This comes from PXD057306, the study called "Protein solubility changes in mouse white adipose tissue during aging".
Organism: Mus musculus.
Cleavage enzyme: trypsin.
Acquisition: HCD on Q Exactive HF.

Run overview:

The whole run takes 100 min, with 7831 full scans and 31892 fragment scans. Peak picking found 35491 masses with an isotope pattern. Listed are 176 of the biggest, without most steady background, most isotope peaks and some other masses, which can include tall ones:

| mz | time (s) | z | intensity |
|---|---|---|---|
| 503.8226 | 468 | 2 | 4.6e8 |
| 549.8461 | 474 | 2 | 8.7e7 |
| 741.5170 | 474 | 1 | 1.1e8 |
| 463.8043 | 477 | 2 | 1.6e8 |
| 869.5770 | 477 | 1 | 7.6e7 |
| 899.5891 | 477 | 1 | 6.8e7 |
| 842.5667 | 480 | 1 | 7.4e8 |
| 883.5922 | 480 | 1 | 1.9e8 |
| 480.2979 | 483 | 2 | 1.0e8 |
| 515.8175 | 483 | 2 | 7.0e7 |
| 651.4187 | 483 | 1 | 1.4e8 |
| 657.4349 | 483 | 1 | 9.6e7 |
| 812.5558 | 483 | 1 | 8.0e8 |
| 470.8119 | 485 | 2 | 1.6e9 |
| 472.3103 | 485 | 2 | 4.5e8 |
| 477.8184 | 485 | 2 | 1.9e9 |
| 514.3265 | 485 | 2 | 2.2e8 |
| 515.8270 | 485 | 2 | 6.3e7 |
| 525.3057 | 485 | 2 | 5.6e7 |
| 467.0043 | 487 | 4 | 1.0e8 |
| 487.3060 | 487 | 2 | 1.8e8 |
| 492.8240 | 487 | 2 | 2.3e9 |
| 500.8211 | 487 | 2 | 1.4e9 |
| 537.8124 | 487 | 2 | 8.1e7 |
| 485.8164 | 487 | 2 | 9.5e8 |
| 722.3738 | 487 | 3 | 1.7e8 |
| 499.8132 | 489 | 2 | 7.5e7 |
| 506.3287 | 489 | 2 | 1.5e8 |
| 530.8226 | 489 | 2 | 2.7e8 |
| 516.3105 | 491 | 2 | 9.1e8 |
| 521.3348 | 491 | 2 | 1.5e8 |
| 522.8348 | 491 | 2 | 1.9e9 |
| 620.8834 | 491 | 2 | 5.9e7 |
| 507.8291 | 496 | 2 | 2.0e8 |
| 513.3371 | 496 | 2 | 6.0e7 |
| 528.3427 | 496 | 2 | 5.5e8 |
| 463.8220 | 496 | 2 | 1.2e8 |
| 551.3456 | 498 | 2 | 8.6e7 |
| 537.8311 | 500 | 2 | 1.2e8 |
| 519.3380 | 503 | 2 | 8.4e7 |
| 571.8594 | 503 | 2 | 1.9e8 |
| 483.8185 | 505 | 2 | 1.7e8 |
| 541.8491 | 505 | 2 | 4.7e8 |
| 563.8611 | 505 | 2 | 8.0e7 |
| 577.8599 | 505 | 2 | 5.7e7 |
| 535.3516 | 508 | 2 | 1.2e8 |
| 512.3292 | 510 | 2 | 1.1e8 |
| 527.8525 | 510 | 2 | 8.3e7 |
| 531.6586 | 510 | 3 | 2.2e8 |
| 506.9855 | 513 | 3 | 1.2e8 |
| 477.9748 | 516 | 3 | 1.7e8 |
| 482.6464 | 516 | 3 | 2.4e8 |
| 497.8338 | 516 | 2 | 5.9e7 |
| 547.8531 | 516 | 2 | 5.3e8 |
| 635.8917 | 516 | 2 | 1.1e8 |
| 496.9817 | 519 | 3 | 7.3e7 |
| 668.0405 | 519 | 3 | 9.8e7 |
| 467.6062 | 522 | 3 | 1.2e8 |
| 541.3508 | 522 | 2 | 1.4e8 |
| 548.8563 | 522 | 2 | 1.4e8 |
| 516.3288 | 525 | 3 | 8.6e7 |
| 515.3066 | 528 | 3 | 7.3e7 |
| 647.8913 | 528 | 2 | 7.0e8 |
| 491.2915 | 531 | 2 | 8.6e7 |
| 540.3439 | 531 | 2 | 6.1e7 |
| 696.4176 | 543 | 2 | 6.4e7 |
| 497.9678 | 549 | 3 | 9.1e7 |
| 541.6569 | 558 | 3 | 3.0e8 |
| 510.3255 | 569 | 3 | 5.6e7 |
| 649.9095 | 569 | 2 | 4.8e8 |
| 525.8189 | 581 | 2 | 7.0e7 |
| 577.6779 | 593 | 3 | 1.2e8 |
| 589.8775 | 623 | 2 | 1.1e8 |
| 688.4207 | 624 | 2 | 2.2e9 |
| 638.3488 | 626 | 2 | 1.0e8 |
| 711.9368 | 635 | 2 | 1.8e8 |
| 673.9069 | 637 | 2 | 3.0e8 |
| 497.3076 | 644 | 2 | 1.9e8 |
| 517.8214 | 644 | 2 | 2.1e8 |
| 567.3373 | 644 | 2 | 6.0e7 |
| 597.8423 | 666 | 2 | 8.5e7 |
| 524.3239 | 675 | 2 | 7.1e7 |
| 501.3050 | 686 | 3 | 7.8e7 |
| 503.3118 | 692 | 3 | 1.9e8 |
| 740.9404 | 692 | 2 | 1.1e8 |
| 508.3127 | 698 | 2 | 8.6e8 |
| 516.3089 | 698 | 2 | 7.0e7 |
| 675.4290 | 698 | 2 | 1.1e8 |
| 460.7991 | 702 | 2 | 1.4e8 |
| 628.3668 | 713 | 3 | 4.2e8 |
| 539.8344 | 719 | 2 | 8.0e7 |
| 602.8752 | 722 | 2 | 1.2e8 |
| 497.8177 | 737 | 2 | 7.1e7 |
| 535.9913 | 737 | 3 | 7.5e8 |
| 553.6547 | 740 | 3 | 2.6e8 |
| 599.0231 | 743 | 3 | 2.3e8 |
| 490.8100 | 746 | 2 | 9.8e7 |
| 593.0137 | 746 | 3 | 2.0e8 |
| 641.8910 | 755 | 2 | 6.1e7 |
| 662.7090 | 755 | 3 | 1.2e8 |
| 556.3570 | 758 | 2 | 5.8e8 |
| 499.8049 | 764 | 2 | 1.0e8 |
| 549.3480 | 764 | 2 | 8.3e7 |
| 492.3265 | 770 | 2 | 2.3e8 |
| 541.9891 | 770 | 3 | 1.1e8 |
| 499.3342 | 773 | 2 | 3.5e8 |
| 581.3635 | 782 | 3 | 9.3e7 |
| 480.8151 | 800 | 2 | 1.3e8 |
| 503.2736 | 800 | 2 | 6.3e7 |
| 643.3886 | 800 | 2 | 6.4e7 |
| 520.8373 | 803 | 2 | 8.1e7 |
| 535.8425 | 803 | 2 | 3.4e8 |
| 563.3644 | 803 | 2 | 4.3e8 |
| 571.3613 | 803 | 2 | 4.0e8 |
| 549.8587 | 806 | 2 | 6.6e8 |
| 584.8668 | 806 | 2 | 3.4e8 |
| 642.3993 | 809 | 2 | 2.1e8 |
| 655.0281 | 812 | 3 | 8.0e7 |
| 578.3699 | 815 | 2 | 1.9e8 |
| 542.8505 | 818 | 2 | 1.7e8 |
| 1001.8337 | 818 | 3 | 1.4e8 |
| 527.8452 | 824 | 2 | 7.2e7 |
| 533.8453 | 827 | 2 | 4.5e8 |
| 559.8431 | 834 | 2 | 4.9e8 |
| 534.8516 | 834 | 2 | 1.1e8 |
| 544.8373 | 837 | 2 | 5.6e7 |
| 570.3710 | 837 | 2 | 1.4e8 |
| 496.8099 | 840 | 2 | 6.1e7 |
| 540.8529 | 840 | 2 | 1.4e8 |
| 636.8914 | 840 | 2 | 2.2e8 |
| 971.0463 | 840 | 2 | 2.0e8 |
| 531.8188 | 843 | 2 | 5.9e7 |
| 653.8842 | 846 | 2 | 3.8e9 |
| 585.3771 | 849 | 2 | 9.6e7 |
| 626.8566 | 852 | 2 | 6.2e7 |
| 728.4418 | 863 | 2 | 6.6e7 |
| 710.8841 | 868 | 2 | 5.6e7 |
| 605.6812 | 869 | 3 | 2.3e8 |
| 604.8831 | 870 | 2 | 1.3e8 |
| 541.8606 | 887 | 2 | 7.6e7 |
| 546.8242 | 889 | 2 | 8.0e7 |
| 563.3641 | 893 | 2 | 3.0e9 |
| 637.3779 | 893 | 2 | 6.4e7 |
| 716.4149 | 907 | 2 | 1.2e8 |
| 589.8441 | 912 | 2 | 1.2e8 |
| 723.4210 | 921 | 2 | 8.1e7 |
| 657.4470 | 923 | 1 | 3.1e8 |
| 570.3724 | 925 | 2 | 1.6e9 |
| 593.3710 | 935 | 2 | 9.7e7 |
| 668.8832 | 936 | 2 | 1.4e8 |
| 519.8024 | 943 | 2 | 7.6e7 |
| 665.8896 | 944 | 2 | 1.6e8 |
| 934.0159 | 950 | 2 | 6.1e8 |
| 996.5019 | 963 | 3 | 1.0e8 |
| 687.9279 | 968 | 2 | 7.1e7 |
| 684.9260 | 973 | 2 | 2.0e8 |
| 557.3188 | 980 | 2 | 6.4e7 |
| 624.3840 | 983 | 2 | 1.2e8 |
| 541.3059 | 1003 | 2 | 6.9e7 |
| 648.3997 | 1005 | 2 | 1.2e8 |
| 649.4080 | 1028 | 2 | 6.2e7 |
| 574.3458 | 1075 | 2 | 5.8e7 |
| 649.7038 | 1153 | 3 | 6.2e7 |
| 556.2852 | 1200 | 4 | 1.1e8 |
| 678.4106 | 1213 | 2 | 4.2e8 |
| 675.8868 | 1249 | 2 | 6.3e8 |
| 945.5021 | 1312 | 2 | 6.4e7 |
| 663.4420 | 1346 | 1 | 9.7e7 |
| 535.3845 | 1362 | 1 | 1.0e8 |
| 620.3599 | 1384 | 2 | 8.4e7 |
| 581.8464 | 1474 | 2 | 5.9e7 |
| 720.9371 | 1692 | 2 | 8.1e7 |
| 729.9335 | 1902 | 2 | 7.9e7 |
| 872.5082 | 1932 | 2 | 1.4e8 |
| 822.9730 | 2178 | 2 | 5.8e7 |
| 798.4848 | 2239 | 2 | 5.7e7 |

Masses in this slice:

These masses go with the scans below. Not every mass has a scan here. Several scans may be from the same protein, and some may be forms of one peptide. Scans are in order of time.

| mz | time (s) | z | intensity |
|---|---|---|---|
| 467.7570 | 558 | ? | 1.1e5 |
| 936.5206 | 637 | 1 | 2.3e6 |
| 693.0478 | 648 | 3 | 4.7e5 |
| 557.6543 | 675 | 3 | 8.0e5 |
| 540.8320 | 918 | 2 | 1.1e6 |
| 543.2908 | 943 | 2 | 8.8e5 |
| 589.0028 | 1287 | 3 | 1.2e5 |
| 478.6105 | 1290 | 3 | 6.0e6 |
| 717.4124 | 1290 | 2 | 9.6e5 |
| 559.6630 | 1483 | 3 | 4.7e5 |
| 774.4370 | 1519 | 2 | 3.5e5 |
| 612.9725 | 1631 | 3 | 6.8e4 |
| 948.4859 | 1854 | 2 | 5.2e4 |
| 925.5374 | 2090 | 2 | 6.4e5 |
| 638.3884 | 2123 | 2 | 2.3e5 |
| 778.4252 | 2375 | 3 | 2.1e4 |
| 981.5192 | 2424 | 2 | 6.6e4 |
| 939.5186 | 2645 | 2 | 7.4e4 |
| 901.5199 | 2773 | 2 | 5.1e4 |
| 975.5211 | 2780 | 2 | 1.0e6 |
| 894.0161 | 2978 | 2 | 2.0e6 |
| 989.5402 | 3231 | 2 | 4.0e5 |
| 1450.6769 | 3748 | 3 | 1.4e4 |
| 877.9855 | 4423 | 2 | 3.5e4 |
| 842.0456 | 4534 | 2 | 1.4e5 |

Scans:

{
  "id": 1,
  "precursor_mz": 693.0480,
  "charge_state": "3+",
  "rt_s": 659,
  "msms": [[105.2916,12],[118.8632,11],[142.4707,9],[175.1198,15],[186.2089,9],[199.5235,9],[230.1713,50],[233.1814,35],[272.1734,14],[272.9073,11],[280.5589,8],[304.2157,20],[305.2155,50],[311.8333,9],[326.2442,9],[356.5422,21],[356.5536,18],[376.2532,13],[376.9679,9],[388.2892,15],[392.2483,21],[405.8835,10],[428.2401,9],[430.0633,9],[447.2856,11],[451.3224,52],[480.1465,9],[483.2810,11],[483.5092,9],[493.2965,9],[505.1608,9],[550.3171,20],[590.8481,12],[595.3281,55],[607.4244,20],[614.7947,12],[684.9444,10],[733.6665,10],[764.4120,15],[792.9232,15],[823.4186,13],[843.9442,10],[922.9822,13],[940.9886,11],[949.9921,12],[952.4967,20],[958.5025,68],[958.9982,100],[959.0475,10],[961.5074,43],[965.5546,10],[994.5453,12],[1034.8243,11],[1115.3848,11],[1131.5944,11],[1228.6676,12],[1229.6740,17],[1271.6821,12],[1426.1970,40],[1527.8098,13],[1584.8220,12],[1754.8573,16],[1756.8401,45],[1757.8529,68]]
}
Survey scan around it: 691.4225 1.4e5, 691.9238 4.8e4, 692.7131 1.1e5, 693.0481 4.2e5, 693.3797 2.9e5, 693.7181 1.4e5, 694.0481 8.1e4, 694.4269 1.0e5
Proposed peptides:
1. (+304.21)-STGPGTGTGTAYDRK(+304.21) (0.90)
Protein: Claudin-3 (Cldn3, Q9Z0G9)
Annotation:
- y1, 451.3224
- y2, 607.4244
- y2++, 304.2157
- y12, 1527.8098
- y12++, 764.4120
- y13++, 792.9232
- b1, 392.2483
- b2, 493.2965
- b3, 550.3171
- intact tag, 305.2155

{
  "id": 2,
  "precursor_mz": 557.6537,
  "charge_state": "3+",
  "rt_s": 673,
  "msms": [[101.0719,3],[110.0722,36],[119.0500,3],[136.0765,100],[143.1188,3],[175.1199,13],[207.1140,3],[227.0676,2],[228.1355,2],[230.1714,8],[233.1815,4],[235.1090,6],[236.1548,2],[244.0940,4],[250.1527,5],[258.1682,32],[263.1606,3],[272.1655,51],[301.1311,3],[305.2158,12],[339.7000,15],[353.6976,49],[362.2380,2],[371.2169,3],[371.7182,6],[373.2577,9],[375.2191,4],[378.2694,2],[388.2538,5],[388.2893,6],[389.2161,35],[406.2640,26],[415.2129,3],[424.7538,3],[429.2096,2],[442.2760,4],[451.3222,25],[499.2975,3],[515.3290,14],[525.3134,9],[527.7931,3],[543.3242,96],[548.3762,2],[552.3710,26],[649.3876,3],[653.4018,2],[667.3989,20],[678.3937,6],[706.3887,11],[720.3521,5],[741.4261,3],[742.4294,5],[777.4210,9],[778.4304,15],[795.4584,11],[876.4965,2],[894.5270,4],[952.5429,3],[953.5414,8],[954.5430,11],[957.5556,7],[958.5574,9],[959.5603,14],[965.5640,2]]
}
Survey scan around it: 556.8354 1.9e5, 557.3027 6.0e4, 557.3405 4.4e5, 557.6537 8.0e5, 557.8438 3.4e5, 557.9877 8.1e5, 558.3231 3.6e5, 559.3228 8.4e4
Proposed peptides:
1. (+304.21)-THYAVQDTK(+304.21) (0.99)
Protein: Phospholipid-transporting ATPase IH (Atp11a, P98197)
Annotation:
- y1, 451.3222
- y2, 552.3710
- y3, 667.3989
- y4, 795.4584
- y5, 894.5270
- y6, 965.5640
- b1, 406.2640
- b2, 543.3242
- b2++, 272.1655
- b3, 706.3887
- b3++, 353.6976
- b4, 777.4210
- b4++, 389.2161
- b5, 876.4965
- y3-H2O, 649.3876
- y4-NH3, 778.4304
- b2-H2O, 525.3134
- b2-H2O++, 263.1606
- a1, 378.2694
- a2, 515.3290
- a3, 678.3937
- internal YA-CO, 207.1140
- internal VQ, 228.1355
- internal YA, 235.1090
- internal QD, 244.0940
- internal HY, 301.1311
- immonium Q, 101.0719
- immonium H, 110.0722
- immonium Y, 136.0765
- intact tag, 305.2158

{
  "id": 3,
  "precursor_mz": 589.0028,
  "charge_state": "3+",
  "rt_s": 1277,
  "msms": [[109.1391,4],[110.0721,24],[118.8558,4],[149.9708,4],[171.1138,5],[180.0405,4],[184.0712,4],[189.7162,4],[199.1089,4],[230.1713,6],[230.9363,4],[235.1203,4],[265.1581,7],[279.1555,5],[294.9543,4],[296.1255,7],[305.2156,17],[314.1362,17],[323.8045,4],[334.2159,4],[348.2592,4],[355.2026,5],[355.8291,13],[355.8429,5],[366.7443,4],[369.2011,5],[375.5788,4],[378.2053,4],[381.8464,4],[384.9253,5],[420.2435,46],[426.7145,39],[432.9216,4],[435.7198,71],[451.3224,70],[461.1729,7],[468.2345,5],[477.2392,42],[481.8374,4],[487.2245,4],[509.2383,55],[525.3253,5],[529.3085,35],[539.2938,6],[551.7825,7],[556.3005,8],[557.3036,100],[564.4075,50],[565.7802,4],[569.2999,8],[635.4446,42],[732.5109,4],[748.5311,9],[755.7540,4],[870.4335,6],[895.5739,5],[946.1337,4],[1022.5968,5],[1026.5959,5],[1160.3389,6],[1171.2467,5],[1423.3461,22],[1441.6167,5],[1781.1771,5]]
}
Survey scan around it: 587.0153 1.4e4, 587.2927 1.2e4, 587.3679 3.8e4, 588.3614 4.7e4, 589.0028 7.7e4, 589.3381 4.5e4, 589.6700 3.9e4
Proposed peptides:
1. (+304.21)-DHPTDM(+15.99)LALK(+304.21) (0.99)
Protein: Tetratricopeptide repeat protein 38 (Ttc38, A3KMP2)
Annotation:
- y1, 451.3224
- y2, 564.4075
- y3, 635.4446
- y4, 748.5311
- y5, 895.5739
- b1, 420.2435
- b2, 557.3036
- b2++, 279.1555
- b4++, 378.2053
- b5, 870.4335
- b5++, 435.7198
- b6++, 509.2383
- b7++, 565.7802
- b2-H2O, 539.2938
- b4-H2O++, 369.2011
- b5-H2O++, 426.7145
- a2, 529.3085
- internal PT-CO, 171.1138
- internal PT, 199.1089
- internal HP, 235.1203
- internal PTD-H2O, 296.1255
- internal PTD, 314.1362
- internal PTDM(+15.99), 461.1729
- immonium H, 110.0721
- intact tag, 305.2156

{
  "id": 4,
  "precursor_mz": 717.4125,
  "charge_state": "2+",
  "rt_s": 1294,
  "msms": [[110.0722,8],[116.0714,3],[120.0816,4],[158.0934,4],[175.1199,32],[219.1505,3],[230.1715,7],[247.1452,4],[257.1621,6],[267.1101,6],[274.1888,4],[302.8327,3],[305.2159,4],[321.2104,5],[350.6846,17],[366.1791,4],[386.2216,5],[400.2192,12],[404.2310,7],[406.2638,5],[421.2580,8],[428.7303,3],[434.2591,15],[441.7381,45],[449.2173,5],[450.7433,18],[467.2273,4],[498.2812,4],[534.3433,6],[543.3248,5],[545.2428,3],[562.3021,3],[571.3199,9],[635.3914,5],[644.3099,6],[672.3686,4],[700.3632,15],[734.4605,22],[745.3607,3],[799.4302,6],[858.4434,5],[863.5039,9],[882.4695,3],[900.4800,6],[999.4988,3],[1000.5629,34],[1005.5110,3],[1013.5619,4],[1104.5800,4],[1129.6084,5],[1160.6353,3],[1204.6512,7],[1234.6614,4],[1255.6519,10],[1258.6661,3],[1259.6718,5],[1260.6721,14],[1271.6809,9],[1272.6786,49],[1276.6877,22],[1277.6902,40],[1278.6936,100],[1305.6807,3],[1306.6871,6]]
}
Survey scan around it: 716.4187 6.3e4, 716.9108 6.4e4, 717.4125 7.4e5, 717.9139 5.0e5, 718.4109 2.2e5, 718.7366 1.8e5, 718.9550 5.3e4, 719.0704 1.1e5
Proposed peptides:
1. (+304.21)-EHEVTIFVR (0.99)
Protein: ATP-citrate synthase (Acly, Q91V92)
Annotation:
- y1, 175.1199
- y2, 274.1888
- y3, 421.2580
- y4, 534.3433
- y5, 635.3914
- y6, 734.4605
- y7, 863.5039
- y8, 1000.5629
- b1, 434.2591
- b2, 571.3199
- b3, 700.3632
- b4, 799.4302
- b4++, 400.2192
- b5, 900.4800
- b5++, 450.7433
- b6, 1013.5619
- b7, 1160.6353
- y1-NH3, 158.0934
- y2-NH3, 257.1621
- y3-NH3, 404.2310
- b5-H2O, 882.4695
- b5-H2O++, 441.7381
- b6-H2O++, 498.2812
- a1, 406.2638
- a2, 543.3248
- a3, 672.3686
- internal FV-CO, 219.1505
- internal FV, 247.1452
- internal HE, 267.1101
- internal HEV, 366.1791
- internal HEVT, 467.2273
- immonium H, 110.0722
- immonium F, 120.0816
- intact tag, 305.2159

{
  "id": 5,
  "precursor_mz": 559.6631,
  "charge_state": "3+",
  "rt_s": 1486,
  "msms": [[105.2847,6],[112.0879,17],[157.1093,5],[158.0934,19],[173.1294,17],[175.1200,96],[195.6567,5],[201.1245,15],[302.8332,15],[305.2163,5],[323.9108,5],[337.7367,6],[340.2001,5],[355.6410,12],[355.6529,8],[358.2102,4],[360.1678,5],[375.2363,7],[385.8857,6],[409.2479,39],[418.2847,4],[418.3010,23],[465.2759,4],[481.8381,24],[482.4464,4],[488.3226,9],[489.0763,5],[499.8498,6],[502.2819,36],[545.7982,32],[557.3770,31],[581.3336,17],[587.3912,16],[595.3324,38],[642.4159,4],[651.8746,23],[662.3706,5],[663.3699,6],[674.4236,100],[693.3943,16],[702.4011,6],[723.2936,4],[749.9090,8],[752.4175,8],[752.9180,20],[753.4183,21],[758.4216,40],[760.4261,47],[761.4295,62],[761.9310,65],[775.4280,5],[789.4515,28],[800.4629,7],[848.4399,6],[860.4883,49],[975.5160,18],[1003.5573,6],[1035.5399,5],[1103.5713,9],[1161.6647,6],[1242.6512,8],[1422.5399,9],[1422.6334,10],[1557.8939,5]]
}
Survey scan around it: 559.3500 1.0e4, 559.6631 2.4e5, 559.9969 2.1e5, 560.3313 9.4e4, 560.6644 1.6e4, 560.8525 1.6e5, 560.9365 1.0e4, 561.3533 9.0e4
Proposed peptides:
1. (+304.21)-IRQDADSVITVR (0.99)
Protein: Golgi resident protein GCP60 (Acbd3, Q8BMP6)
Annotation:
- y1, 175.1200
- y3, 375.2363
- y4, 488.3226
- y5, 587.3912
- y6, 674.4236
- y7, 789.4515
- y8, 860.4883
- y9, 975.5160
- y10, 1103.5713
- b1, 418.3010
- b4++, 409.2479
- b6, 1003.5573
- b6++, 502.2819
- b7++, 545.7982
- b8++, 595.3324
- b9++, 651.8746
- b10++, 702.4011
- y1-H2O, 157.1093
- y1-NH3, 158.0934
- y3-NH3, 358.2102
- y11-NH3, 1242.6512
- b2-NH3, 557.3770
- b4-NH3, 800.4629
- b10-H2O++, 693.3943
- internal TV-CO, 173.1294
- internal TV, 201.1245
- immonium R-NH3, 112.0879
- intact tag, 305.2163

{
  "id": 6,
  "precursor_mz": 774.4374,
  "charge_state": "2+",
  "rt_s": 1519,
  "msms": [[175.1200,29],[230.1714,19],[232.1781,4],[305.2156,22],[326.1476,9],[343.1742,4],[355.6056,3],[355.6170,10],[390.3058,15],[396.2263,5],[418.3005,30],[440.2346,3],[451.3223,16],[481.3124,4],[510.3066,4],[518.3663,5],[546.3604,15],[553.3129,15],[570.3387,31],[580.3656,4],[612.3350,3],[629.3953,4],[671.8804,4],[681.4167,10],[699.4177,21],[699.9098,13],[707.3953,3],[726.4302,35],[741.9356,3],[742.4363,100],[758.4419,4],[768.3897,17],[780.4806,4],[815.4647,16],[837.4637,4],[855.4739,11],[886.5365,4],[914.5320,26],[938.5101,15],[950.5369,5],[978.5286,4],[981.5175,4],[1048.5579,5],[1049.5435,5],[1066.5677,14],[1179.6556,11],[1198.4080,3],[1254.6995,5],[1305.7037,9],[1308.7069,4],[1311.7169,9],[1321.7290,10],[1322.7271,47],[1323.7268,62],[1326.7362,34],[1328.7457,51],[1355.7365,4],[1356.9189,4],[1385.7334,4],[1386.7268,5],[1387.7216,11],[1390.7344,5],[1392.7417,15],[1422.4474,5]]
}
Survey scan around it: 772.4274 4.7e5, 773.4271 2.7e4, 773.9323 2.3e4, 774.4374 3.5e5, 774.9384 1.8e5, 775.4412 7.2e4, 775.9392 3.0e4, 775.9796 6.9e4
Proposed peptides:
1. (+304.21)-LQM(+15.99)EGVPLGQR (0.99)
Protein: Tetratricopeptide repeat protein 38 (Ttc38, A3KMP2)
Annotation:
- y1, 175.1200
- y5, 570.3387
- y7, 726.4302
- y8, 855.4739
- b1, 418.3005
- b2, 546.3604
- b6, 978.5286
- y3-NH3, 343.1742
- y5-NH3, 553.3129
- y8-H2O, 837.4637
- y9-CH4SO, 938.5101
- y10-CH4SO, 1066.5677
- b3-CH4SO, 629.3953
- b4-CH4SO, 758.4419
- b5-CH4SO, 815.4647
- b6-CH4SO, 914.5320
- b10-H2O, 1355.7365
- a1, 390.3058
- a2, 518.3663
- a6, 950.5369
- parent-CH4SO++, 742.4363
- internal PLGQ, 396.2263
- intact tag, 305.2156

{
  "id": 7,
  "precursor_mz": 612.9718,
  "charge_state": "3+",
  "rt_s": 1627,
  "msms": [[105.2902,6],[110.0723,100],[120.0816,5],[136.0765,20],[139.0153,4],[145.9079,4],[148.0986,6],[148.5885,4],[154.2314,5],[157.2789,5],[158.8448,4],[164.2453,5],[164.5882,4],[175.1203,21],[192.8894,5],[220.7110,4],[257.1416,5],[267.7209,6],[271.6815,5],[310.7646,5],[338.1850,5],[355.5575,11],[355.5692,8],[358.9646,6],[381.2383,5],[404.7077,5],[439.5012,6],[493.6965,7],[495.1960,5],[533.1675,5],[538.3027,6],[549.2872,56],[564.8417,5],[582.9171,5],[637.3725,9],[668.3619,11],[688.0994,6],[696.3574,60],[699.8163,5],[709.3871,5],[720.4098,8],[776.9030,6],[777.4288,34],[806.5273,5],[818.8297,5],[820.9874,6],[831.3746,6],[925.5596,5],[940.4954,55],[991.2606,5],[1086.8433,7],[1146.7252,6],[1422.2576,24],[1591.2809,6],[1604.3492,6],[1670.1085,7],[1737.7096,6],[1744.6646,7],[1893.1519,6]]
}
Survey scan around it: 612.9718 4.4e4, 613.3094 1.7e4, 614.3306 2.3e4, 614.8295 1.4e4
Proposed peptides:
1. (+304.21)-EDFHYGM(+15.99)VVTYR (0.95)
Protein: Complement component receptor 1-like protein (Cr1l, Q64735)
Annotation:
- y1, 175.1203
- y2, 338.1850
- y4, 538.3027
- y5, 637.3725
- b2, 549.2872
- b3, 696.3574
- y6-CH4SO, 720.4098
- y7-CH4SO, 777.4288
- y8-CH4SO, 940.4954
- a3, 668.3619
- immonium H, 110.0723
- immonium F, 120.0816
- immonium Y, 136.0765

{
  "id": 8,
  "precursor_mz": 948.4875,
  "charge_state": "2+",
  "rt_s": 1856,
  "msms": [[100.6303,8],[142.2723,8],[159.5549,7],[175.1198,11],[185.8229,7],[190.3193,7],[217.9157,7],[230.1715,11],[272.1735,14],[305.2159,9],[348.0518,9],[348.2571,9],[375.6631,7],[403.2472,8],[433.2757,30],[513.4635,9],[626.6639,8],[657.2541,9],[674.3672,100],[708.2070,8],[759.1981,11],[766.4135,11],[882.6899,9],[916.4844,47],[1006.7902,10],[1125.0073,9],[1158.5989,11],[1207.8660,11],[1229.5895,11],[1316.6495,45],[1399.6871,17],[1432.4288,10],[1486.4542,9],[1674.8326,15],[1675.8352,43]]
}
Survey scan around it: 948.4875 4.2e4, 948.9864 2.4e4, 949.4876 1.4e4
Proposed peptides:
1. (+304.21)-QM(+15.99)PSESLEPAFSPR (0.90)
Protein: BRISC complex subunit Abraxas 2 (Abraxas2, Q3TCJ1)
Annotation:
- y1, 175.1198
- y2, 272.1735
- y6, 674.3672
- y12, 1316.6495
- b1, 433.2757
- y13-CH4SO, 1399.6871
- b8-CH4SO, 1158.5989
- parent-CH4SO++, 916.4844
- intact tag, 305.2159

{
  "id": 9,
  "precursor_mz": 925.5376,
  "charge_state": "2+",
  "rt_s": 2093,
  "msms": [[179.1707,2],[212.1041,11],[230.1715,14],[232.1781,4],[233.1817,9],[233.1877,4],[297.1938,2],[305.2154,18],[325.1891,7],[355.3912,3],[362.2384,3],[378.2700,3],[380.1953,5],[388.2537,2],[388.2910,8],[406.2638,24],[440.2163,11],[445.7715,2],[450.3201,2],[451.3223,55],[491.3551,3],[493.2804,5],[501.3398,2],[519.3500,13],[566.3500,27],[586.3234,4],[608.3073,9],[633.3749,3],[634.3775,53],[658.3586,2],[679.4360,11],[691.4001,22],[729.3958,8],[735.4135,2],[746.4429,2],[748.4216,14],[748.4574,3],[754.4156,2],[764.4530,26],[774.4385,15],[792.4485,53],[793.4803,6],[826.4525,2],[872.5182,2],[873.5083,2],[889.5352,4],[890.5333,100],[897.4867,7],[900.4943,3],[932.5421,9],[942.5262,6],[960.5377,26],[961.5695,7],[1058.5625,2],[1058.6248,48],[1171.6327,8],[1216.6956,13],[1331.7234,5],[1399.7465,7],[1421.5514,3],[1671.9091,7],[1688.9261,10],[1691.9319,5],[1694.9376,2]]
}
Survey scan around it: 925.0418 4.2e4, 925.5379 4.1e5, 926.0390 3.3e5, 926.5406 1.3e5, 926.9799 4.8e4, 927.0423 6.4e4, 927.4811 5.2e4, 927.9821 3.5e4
Proposed peptides:
1. (+304.21)-TLDGTPAPNIDK(+304.21) (0.99)
Protein: Aminopeptidase N (Anpep, P97449)
Annotation:
- y1, 451.3223
- y2, 566.3500
- y3, 679.4360
- y4, 793.4803
- y5, 890.5333
- y6, 961.5695
- y7, 1058.6248
- y9, 1216.6956
- y10, 1331.7234
- b1, 406.2638
- b2, 519.3500
- b3, 634.3775
- b4, 691.4001
- b5, 792.4485
- b7, 960.5377
- b9, 1171.6327
- b11, 1399.7465
- y5-H2O, 872.5182
- y5-NH3, 873.5083
- b2-H2O, 501.3398
- b5-H2O, 774.4385
- b7-H2O, 942.5262
- a1, 378.2700
- a2, 491.3551
- a5, 764.4530
- a7, 932.5421
- internal PN, 212.1041
- internal PNI, 325.1891
- internal PAPN, 380.1953
- internal PNID, 440.2163
- internal PAPNI, 493.2804
- internal PAPNID, 608.3073
- intact tag, 305.2154

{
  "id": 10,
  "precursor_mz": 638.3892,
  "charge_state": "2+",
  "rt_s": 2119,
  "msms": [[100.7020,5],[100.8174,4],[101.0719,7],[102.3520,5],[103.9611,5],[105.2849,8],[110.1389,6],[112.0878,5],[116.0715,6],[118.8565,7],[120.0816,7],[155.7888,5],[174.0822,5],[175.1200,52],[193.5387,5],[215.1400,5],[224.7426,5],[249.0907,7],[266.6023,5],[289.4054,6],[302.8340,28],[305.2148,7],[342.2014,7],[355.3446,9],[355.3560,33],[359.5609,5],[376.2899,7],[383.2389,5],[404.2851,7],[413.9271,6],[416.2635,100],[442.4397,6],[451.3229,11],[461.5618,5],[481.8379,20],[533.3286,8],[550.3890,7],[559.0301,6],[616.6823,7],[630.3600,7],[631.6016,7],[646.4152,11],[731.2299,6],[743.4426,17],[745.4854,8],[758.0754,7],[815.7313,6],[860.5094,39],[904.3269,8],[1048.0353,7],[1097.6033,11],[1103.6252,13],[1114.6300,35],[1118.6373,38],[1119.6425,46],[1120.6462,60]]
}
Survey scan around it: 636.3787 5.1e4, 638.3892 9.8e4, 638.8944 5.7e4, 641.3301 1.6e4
Proposed peptides:
1. (+304.21)-VELVDIQR (0.98)
Protein: SH2B adapter protein 2 (Sh2b2, Q9JID9)
Annotation:
- y1, 175.1200
- y3, 416.2635
- y5, 630.3600
- y6, 743.4426
- b1, 404.2851
- b2, 533.3286
- b3, 646.4152
- b4, 745.4854
- b5, 860.5094
- a1, 376.2899
- internal ELV, 342.2014
- immonium Q, 101.0719
- immonium R-NH3, 112.0878
- intact tag, 305.2148

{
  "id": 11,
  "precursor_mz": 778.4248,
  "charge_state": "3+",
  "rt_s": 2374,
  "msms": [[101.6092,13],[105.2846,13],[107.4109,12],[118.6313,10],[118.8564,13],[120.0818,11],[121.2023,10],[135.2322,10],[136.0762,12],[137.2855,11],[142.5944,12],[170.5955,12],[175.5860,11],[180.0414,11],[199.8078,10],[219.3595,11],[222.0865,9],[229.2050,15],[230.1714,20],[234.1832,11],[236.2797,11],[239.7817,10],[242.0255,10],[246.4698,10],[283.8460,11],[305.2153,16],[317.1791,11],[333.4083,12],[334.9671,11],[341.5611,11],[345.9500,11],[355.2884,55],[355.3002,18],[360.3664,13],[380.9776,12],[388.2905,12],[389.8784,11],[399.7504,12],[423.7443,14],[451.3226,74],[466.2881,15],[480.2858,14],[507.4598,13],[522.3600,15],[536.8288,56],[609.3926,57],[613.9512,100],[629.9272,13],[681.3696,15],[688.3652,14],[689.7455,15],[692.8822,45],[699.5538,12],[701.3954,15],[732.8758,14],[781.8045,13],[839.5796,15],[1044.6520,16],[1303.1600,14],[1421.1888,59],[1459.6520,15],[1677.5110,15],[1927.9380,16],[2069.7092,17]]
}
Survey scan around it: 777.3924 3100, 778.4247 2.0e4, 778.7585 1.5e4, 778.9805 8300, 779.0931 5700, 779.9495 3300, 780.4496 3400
Proposed peptides:
1. (+304.21)-RGEAQLLM(+15.99)NDFESAK(+304.21) (0.90)
Protein: Peptidyl-prolyl cis-trans isomerase FKBP5 (Fkbp5, Q64378)
Annotation:
- y1, 451.3226
- y2, 522.3600
- y3, 609.3926
- b5++, 423.7443
- b6++, 480.2858
- b7++, 536.8288
- b4-NH3, 701.3954
- immonium F, 120.0818
- intact tag, 305.2153

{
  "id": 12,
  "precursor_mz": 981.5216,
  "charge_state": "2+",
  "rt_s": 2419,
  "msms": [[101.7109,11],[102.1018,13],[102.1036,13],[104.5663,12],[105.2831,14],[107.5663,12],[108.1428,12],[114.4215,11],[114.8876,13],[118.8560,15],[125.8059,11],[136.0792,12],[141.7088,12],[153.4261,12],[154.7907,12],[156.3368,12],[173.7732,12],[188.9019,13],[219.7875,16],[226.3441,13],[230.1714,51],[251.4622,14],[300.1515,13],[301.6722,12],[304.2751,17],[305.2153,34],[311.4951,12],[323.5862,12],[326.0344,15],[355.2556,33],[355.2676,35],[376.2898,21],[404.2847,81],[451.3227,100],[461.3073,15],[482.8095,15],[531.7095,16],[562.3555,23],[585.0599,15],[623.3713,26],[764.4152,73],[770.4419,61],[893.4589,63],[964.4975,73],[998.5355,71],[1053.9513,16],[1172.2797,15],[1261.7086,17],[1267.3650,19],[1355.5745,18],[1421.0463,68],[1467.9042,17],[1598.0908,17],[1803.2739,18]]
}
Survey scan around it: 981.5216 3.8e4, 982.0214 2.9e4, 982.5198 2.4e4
Proposed peptides:
1. (+304.21)-VGTSDEAPMFGDK(+304.21) (0.99)
Protein: Peptidyl-prolyl cis-trans isomerase FKBP5 (Fkbp5, Q64378)
Annotation:
- y1, 451.3227
- y3, 623.3713
- y4, 770.4419
- y6, 998.5355
- b1, 404.2847
- b2, 461.3073
- b3, 562.3555
- b5, 764.4152
- b6, 893.4589
- b7, 964.4975
- a1, 376.2898
- intact tag, 305.2153

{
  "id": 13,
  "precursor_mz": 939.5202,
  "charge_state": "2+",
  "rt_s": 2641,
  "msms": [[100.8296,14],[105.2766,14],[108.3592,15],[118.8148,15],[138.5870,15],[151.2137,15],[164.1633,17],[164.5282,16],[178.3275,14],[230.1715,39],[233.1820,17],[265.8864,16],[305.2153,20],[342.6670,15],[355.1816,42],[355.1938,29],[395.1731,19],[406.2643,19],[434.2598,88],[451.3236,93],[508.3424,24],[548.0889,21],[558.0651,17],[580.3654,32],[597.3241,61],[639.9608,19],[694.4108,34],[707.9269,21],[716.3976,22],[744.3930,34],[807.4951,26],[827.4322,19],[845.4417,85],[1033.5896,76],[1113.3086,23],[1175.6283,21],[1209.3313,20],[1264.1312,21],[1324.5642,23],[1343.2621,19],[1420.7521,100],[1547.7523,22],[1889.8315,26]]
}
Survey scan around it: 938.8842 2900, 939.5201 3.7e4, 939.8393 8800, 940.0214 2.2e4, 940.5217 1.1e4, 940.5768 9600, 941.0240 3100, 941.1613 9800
Proposed peptides:
1. (+304.21)-EYFTPELNEK(+304.21) (0.99)
Protein: Sulfotransferase (Sult5a1, Q91X36)
Annotation:
- y1, 451.3236
- y2, 580.3654
- y3, 694.4108
- y4, 807.4951
- y6, 1033.5896
- b1, 434.2598
- b2, 597.3241
- b3, 744.3930
- b4, 845.4417
- b4-H2O, 827.4322
- a1, 406.2643
- a3, 716.3976
- intact tag, 305.2153

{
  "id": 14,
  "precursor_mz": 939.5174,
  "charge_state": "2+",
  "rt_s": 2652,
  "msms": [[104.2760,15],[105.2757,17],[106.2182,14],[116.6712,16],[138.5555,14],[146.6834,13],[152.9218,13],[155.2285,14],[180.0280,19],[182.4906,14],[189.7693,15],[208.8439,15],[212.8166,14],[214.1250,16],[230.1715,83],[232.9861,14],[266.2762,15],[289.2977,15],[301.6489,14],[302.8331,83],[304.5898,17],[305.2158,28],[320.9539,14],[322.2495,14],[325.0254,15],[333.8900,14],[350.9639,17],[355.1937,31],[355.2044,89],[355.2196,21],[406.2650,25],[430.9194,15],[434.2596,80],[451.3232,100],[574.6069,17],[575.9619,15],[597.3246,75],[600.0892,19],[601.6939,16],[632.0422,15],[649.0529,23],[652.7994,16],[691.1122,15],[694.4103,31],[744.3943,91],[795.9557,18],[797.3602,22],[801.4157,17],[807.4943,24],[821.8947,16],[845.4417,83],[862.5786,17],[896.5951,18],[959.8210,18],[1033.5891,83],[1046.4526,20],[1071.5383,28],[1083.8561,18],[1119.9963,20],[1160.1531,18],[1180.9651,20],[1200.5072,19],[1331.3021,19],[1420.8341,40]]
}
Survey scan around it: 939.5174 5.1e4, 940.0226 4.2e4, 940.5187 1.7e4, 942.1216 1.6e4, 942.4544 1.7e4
The same precursor as scan 13 and at about the same time. Shared peaks include that scan's b1, b2, b3, b4, y1, y3, y4 and y6.
Proposed peptides:
1. (+304.21)-EYFTPELNEK(+304.21) (0.99)
Protein: Sulfotransferase (Sult5a1, Q91X36)
Annotation:
- y1, 451.3232
- y3, 694.4103
- y4, 807.4943
- y6, 1033.5891
- b1, 434.2596
- b2, 597.3246
- b3, 744.3943
- b4, 845.4417
- b6, 1071.5383
- a1, 406.2650
- intact tag, 305.2158

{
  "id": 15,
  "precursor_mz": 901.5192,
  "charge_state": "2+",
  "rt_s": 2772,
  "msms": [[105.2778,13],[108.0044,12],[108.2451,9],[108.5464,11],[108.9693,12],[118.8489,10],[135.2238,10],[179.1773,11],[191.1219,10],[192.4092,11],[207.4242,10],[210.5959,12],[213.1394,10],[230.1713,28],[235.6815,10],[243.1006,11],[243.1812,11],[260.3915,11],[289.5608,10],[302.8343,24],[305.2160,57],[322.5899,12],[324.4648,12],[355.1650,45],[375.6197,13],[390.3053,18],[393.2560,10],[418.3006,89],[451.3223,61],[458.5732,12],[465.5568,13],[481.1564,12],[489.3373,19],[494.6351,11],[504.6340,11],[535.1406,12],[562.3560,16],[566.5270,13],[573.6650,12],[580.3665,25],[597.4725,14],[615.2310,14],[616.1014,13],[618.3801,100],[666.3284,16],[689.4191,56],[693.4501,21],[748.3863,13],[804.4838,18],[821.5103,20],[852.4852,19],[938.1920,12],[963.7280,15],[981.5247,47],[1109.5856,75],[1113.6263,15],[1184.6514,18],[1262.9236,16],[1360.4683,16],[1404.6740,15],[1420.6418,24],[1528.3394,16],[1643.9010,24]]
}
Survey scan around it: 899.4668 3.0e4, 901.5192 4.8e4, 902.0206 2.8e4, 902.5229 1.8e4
Proposed peptides:
1. (+304.21)-LAEAYEQIEK(+304.21) (0.99)
Protein: Phospholipid-transporting ATPase IH (Atp11a, P98197)
Annotation:
- y1, 451.3223
- y2, 580.3665
- y3, 693.4501
- y4, 821.5103
- y6, 1113.6263
- y7, 1184.6514
- b1, 418.3006
- b2, 489.3373
- b3, 618.3801
- b4, 689.4191
- b5, 852.4852
- b6, 981.5247
- b7, 1109.5856
- y2-H2O, 562.3560
- y4-NH3, 804.4838
- a1, 390.3053
- intact tag, 305.2160

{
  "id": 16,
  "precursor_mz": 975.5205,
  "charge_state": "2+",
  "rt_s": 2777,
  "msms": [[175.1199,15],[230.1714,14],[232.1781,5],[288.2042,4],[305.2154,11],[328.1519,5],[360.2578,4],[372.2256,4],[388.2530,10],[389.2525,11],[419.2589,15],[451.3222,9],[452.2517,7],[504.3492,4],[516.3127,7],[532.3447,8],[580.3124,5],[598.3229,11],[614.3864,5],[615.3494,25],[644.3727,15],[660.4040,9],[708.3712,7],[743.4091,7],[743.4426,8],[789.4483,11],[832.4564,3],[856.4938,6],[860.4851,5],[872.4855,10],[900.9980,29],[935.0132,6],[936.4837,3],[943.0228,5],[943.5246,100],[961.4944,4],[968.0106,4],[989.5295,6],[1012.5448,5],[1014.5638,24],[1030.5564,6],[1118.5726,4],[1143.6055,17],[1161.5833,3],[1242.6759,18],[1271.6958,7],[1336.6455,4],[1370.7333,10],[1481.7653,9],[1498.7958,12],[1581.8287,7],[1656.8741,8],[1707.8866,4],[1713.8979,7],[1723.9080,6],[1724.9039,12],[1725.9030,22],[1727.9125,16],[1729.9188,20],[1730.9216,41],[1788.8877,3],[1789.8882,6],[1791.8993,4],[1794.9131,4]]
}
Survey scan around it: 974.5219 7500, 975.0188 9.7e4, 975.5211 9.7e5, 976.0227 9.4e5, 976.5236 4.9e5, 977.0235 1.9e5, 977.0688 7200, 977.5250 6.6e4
Proposed peptides:
1. (+304.21)-M(+15.99)QQVEASLQPETLR (0.99)
Protein: Serine protease inhibitor A3K (Serpina3k, P07759) (or a close relative)
Annotation:
- y1, 175.1199
- y2, 288.2042
- y3, 389.2525
- y5, 615.3494
- y6, 743.4091
- y7, 856.4938
- y8, 943.5246
- y9, 1014.5638
- y10, 1143.6055
- y11, 1242.6759
- y12, 1370.7333
- y13, 1498.7958
- b1, 452.2517
- b2, 580.3124
- b3, 708.3712
- b5, 936.4837
- y3-NH3, 372.2256
- y5-NH3, 598.3229
- y13-NH3, 1481.7653
- b2-CH4SO, 516.3127
- b3-CH4SO, 644.3727
- b4-CH4SO, 743.4426
- b5-CH4SO, 872.4855
- b7-CH4SO, 1030.5564
- b9-CH4SO, 1271.6958
- internal PET, 328.1519
- intact tag, 305.2154

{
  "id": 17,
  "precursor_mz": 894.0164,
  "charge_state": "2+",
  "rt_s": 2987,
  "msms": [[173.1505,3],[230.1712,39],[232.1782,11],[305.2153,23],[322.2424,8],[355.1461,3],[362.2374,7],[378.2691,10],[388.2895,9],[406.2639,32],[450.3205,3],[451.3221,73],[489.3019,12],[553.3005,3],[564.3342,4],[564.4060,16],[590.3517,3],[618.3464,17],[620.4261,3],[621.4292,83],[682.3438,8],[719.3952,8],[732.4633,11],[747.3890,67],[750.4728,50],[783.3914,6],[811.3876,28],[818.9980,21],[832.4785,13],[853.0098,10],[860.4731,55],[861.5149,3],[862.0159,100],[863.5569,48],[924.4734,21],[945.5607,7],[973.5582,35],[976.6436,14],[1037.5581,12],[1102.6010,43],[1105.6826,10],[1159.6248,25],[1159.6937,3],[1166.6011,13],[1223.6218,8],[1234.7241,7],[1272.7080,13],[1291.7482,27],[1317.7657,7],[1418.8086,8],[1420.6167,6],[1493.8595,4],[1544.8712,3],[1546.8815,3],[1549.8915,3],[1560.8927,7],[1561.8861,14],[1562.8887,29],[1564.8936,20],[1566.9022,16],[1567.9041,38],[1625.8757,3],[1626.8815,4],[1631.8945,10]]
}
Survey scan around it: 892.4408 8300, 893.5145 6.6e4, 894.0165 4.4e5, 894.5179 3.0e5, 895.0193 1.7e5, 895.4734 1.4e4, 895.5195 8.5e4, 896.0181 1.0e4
Proposed peptides:
1. (+304.21)-TM(+15.99)EEILEGLK(+304.21) (0.99)
Protein: Serine protease inhibitor A3K (Serpina3k, P07759)
Annotation:
- y1, 451.3221
- y2, 564.4060
- y3, 621.4292
- y4, 750.4728
- y5, 863.5569
- y6, 976.6436
- y7, 1105.6826
- y8, 1234.7241
- b1, 406.2639
- b2, 553.3005
- b3, 682.3438
- b4, 811.3876
- b5, 924.4734
- b6, 1037.5581
- b7, 1166.6011
- b8, 1223.6218
- y4-H2O, 732.4633
- y9-CH4SO, 1317.7657
- b2-CH4SO, 489.3019
- b3-CH4SO, 618.3464
- b4-CH4SO, 747.3890
- b5-CH4SO, 860.4731
- b6-CH4SO, 973.5582
- b7-CH4SO, 1102.6010
- b8-CH4SO, 1159.6248
- b9-CH4SO, 1272.7080
- a1, 378.2691
- a4, 783.3914
- parent-CH4SO++, 862.0159
- intact tag, 305.2153

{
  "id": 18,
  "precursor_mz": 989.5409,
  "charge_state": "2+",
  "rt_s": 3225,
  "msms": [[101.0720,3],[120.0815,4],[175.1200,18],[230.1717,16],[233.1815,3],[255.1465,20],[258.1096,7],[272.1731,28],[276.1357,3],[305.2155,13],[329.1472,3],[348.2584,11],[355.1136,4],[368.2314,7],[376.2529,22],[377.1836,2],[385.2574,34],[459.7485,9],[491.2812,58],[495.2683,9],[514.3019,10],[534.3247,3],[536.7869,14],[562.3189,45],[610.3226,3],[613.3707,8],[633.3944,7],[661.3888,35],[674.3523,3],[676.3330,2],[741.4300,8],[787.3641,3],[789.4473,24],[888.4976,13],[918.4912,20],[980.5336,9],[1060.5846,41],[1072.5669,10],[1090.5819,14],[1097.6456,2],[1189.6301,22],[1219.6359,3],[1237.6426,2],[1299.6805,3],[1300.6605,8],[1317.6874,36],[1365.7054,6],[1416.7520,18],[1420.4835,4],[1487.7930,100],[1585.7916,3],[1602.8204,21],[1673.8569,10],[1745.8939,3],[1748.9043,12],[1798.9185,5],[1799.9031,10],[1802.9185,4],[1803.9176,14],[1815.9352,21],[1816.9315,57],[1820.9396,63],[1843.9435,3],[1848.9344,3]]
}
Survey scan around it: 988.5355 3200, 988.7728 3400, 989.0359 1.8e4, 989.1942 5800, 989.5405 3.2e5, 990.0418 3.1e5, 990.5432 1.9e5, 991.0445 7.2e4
Proposed peptides:
1. (+304.21)-ADAVQEATFQVELPR (0.99)
Protein: Inter alpha-trypsin inhibitor, heavy chain 4 (Itih4, A6X935)
Annotation:
- y1, 175.1200
- y2, 272.1731
- y3, 385.2574
- y4, 514.3019
- y5, 613.3707
- y6, 741.4300
- y7, 888.4976
- y9, 1060.5846
- y10, 1189.6301
- y11, 1317.6874
- y12, 1416.7520
- y13, 1487.7930
- y14, 1602.8204
- b1, 376.2529
- b2, 491.2812
- b3, 562.3189
- b4, 661.3888
- b5, 789.4473
- b6, 918.4912
- b8, 1090.5819
- b9, 1237.6426
- b10, 1365.7054
- y2-NH3, 255.1465
- y3-NH3, 368.2314
- y11-H2O, 1299.6805
- y11-NH3, 1300.6605
- y14-NH3, 1585.7916
- b8-H2O, 1072.5669
- b9-H2O, 1219.6359
- a1, 348.2584
- a3, 534.3247
- a4, 633.3944
- parent-H2O++, 980.5336
- internal QE, 258.1096
- internal FQ, 276.1357
- internal QEA, 329.1472
- internal TFQ, 377.1836
- immonium Q, 101.0720
- immonium F, 120.0815
- intact tag, 305.2155

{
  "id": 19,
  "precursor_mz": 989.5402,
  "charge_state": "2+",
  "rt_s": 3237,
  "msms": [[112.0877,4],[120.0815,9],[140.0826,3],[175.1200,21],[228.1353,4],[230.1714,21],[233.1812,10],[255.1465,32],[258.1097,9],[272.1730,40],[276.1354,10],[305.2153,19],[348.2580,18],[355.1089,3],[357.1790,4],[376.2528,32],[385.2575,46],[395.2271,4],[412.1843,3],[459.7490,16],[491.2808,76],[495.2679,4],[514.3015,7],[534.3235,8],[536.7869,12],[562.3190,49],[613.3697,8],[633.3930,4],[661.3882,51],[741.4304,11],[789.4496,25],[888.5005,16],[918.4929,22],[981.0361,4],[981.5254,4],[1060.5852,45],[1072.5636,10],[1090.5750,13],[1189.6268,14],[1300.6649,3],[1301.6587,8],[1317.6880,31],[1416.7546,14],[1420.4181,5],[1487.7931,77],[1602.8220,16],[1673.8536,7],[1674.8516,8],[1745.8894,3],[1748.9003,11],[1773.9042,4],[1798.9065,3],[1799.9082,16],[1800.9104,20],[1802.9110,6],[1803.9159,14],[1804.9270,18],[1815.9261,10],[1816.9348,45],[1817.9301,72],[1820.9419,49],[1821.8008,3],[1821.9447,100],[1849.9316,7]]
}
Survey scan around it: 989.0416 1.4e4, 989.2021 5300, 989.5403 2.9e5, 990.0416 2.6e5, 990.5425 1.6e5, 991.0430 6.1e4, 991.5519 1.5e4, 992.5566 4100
The same precursor as scan 18 and at about the same time. Recurring here: scan 18's y6, y7, y9, y10, y11, y12, y13 and y14.
Proposed peptides:
1. (+304.21)-ADAVQEATFQVELPR (0.99)
Protein: Inter alpha-trypsin inhibitor, heavy chain 4 (Itih4, A6X935)
Annotation:
- y1, 175.1200
- y2, 272.1730
- y3, 385.2575
- y4, 514.3015
- y5, 613.3697
- y6, 741.4304
- y7, 888.5005
- y9, 1060.5852
- y10, 1189.6268
- y11, 1317.6880
- y12, 1416.7546
- y13, 1487.7931
- y14, 1602.8220
- b1, 376.2528
- b2, 491.2808
- b3, 562.3190
- b4, 661.3882
- b5, 789.4496
- b6, 918.4929
- b8, 1090.5750
- y2-NH3, 255.1465
- y11-NH3, 1300.6649
- b8-H2O, 1072.5636
- a1, 348.2580
- a3, 534.3235
- a4, 633.3930
- internal VQ, 228.1353
- internal QE, 258.1097
- internal FQ, 276.1354
- internal VQE, 357.1790
- immonium R-NH3, 112.0877
- immonium F, 120.0815
- intact tag, 305.2153

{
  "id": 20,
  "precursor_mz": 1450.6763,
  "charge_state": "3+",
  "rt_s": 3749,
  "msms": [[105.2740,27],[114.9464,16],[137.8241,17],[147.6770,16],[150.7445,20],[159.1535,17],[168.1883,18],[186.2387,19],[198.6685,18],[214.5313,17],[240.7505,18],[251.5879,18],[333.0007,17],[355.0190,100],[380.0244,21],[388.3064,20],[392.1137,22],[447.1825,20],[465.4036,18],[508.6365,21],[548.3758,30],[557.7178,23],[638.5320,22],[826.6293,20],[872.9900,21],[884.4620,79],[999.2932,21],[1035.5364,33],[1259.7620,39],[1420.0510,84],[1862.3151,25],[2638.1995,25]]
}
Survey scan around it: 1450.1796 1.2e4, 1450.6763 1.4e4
Proposed peptides:
1. (+304.21)-SNFPM(+15.99)GPGSDGPMGGMGGMEPHHMNGSLGSGDIDGLPK(+304.21) (0.15)
2. (+304.21)-SNFPMGPGSDGPMGGMGGMEPHHM(+15.99)NGSLGSGDIDGLPK(+304.21) (0.10)
3. (+304.21)-SNFPMGPGSDGPMGGMGGM(+15.99)EPHHMNGSLGSGDIDGLPK(+304.21) (0.10)
4. (+304.21)-SNFPMGPGSDGPM(+15.99)GGMGGMEPHHMNGSLGSGDIDGLPK(+304.21) (0.10)
5. another sequence or form (0.55)
Protein: Single-stranded DNA-binding protein 3 (Ssbp3, Q9D032), if the peptide is right
Annotation for the first candidate:
- y2, 548.3758

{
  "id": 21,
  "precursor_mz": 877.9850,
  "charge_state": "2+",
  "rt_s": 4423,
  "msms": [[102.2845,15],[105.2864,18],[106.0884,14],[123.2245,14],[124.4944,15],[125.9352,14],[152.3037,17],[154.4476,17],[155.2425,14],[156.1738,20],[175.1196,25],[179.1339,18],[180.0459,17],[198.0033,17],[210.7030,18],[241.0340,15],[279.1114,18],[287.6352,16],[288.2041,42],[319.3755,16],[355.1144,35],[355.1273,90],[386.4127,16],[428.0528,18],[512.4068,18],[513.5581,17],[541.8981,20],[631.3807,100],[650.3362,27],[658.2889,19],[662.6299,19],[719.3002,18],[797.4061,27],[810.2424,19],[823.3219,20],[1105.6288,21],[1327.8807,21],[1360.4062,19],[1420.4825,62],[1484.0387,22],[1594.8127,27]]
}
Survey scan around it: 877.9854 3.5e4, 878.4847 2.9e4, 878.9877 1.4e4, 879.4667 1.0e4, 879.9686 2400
Proposed peptides:
1. (+304.21)-TEDFIVDTLELR (0.90)
Protein: Exosome complex component 10 (Exosc10, P56960)
Annotation:
- y1, 175.1196
- y2, 288.2041
- y5, 631.3807
- y9, 1105.6288
- b3, 650.3362
- b4, 797.4061

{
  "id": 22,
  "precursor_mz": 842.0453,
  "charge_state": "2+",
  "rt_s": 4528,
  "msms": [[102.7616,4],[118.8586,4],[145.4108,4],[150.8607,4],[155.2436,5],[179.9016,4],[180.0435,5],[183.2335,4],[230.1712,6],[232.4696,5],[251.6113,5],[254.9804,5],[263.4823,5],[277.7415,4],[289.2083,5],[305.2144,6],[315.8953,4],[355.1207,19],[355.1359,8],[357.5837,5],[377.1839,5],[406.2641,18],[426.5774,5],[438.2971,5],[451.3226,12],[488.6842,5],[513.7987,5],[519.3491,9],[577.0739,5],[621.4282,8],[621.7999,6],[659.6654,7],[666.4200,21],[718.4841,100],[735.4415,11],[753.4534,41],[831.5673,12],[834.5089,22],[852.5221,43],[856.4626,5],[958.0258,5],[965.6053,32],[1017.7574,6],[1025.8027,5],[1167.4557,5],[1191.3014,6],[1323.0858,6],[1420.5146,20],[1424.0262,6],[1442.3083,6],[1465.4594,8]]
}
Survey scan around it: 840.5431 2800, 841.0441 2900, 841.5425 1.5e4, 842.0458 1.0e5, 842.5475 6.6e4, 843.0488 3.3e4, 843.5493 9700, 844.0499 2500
Proposed peptides:
1. (+304.21)-TLFSVLPGLK(+304.21) (0.99)
Protein: Inter alpha-trypsin inhibitor, heavy chain 4 (Itih4, A6X935)
Annotation:
- y1, 451.3226
- y3, 621.4282
- y4, 718.4841
- y5, 831.5673
- b1, 406.2641
- b2, 519.3491
- b3, 666.4200
- b4, 753.4534
- b5, 852.5221
- b6, 965.6053
- b4-H2O, 735.4415
- b5-H2O, 834.5089
- intact tag, 305.2144

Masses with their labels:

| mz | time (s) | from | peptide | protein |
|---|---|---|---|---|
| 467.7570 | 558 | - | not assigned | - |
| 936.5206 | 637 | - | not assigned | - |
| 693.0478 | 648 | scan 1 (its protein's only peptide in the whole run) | (+304.21)-STGPGTGTGTAYDRK(+304.21) | Cldn3 (rests on one peptide) |
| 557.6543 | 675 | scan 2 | (+304.21)-THYAVQDTK(+304.21) | Atp11a |
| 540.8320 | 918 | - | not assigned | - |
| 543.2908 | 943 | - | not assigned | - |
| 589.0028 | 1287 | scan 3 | (+304.21)-DHPTDM(+15.99)LALK(+304.21) | Ttc38 |
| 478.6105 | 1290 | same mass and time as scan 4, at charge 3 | (+304.21)-EHEVTIFVR | Acly |
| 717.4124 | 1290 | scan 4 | (+304.21)-EHEVTIFVR | Acly |
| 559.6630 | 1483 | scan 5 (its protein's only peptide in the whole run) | (+304.21)-IRQDADSVITVR | Acbd3 (rests on one peptide) |
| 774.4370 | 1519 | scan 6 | (+304.21)-LQM(+15.99)EGVPLGQR | Ttc38 |
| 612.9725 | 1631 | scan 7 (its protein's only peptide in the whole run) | (+304.21)-EDFHYGM(+15.99)VVTYR | Cr1l (rests on one peptide) |
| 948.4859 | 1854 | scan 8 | (+304.21)-QM(+15.99)PSESLEPAFSPR | Abraxas2 |
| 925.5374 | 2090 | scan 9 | (+304.21)-TLDGTPAPNIDK(+304.21) | Anpep |
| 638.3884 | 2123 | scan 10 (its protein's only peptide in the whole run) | (+304.21)-VELVDIQR | Sh2b2 (rests on one peptide) |
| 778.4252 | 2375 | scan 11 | (+304.21)-RGEAQLLM(+15.99)NDFESAK(+304.21) | Fkbp5 |
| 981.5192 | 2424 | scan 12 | (+304.21)-VGTSDEAPMFGDK(+304.21) | Fkbp5 |
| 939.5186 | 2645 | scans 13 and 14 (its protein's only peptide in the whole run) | (+304.21)-EYFTPELNEK(+304.21) | Sult5a1 (rests on one peptide) |
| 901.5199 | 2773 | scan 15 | (+304.21)-LAEAYEQIEK(+304.21) | Atp11a |
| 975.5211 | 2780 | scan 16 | (+304.21)-M(+15.99)QQVEASLQPETLR | Serpina3k (or a close relative) |
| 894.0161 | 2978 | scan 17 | (+304.21)-TM(+15.99)EEILEGLK(+304.21) | Serpina3k |
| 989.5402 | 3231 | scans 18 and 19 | (+304.21)-ADAVQEATFQVELPR | Itih4 |
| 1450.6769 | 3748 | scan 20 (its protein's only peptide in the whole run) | (+304.21)-SNFPM(+15.99)GPGSDGPMGGMGGMEPHHMNGSLGSGDIDGLPK(+304.21) (only a guess) | Ssbp3, if the peptide is right (rests on one peptide) |
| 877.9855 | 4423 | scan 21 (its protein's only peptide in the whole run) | (+304.21)-TEDFIVDTLELR | Exosc10 (rests on one peptide) |
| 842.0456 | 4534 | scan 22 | (+304.21)-TLFSVLPGLK(+304.21) | Itih4 |

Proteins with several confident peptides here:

- Scans 2 and 15: 2 peptides of Phospholipid-transporting ATPase IH (Atp11a, P98197). These scans cover residues 191-199 and 644-653 of its 1187 residues.
- Scans 3 and 6: 2 peptides of Tetratricopeptide repeat protein 38 (Ttc38, A3KMP2). These scans cover residues 133-142 and 298-308 of its 465 residues.
- Scans 11 and 12: 2 peptides of Peptidyl-prolyl cis-trans isomerase FKBP5 (Fkbp5, Q64378). These scans cover residues 40-52 and 357-371 of its 456 residues.
- Scans 16 and 17: 2 peptides of Serine protease inhibitor A3K (Serpina3k, P07759). These scans cover residues 94-103 and 283-296 of its 418 residues. 1 of the peptides could also come from a close relative.
- Scans 18, 19 and 22: 2 peptides of Inter alpha-trypsin inhibitor, heavy chain 4 (Itih4, A6X935). These scans cover residues 61-75 and 829-838 of its 942 residues.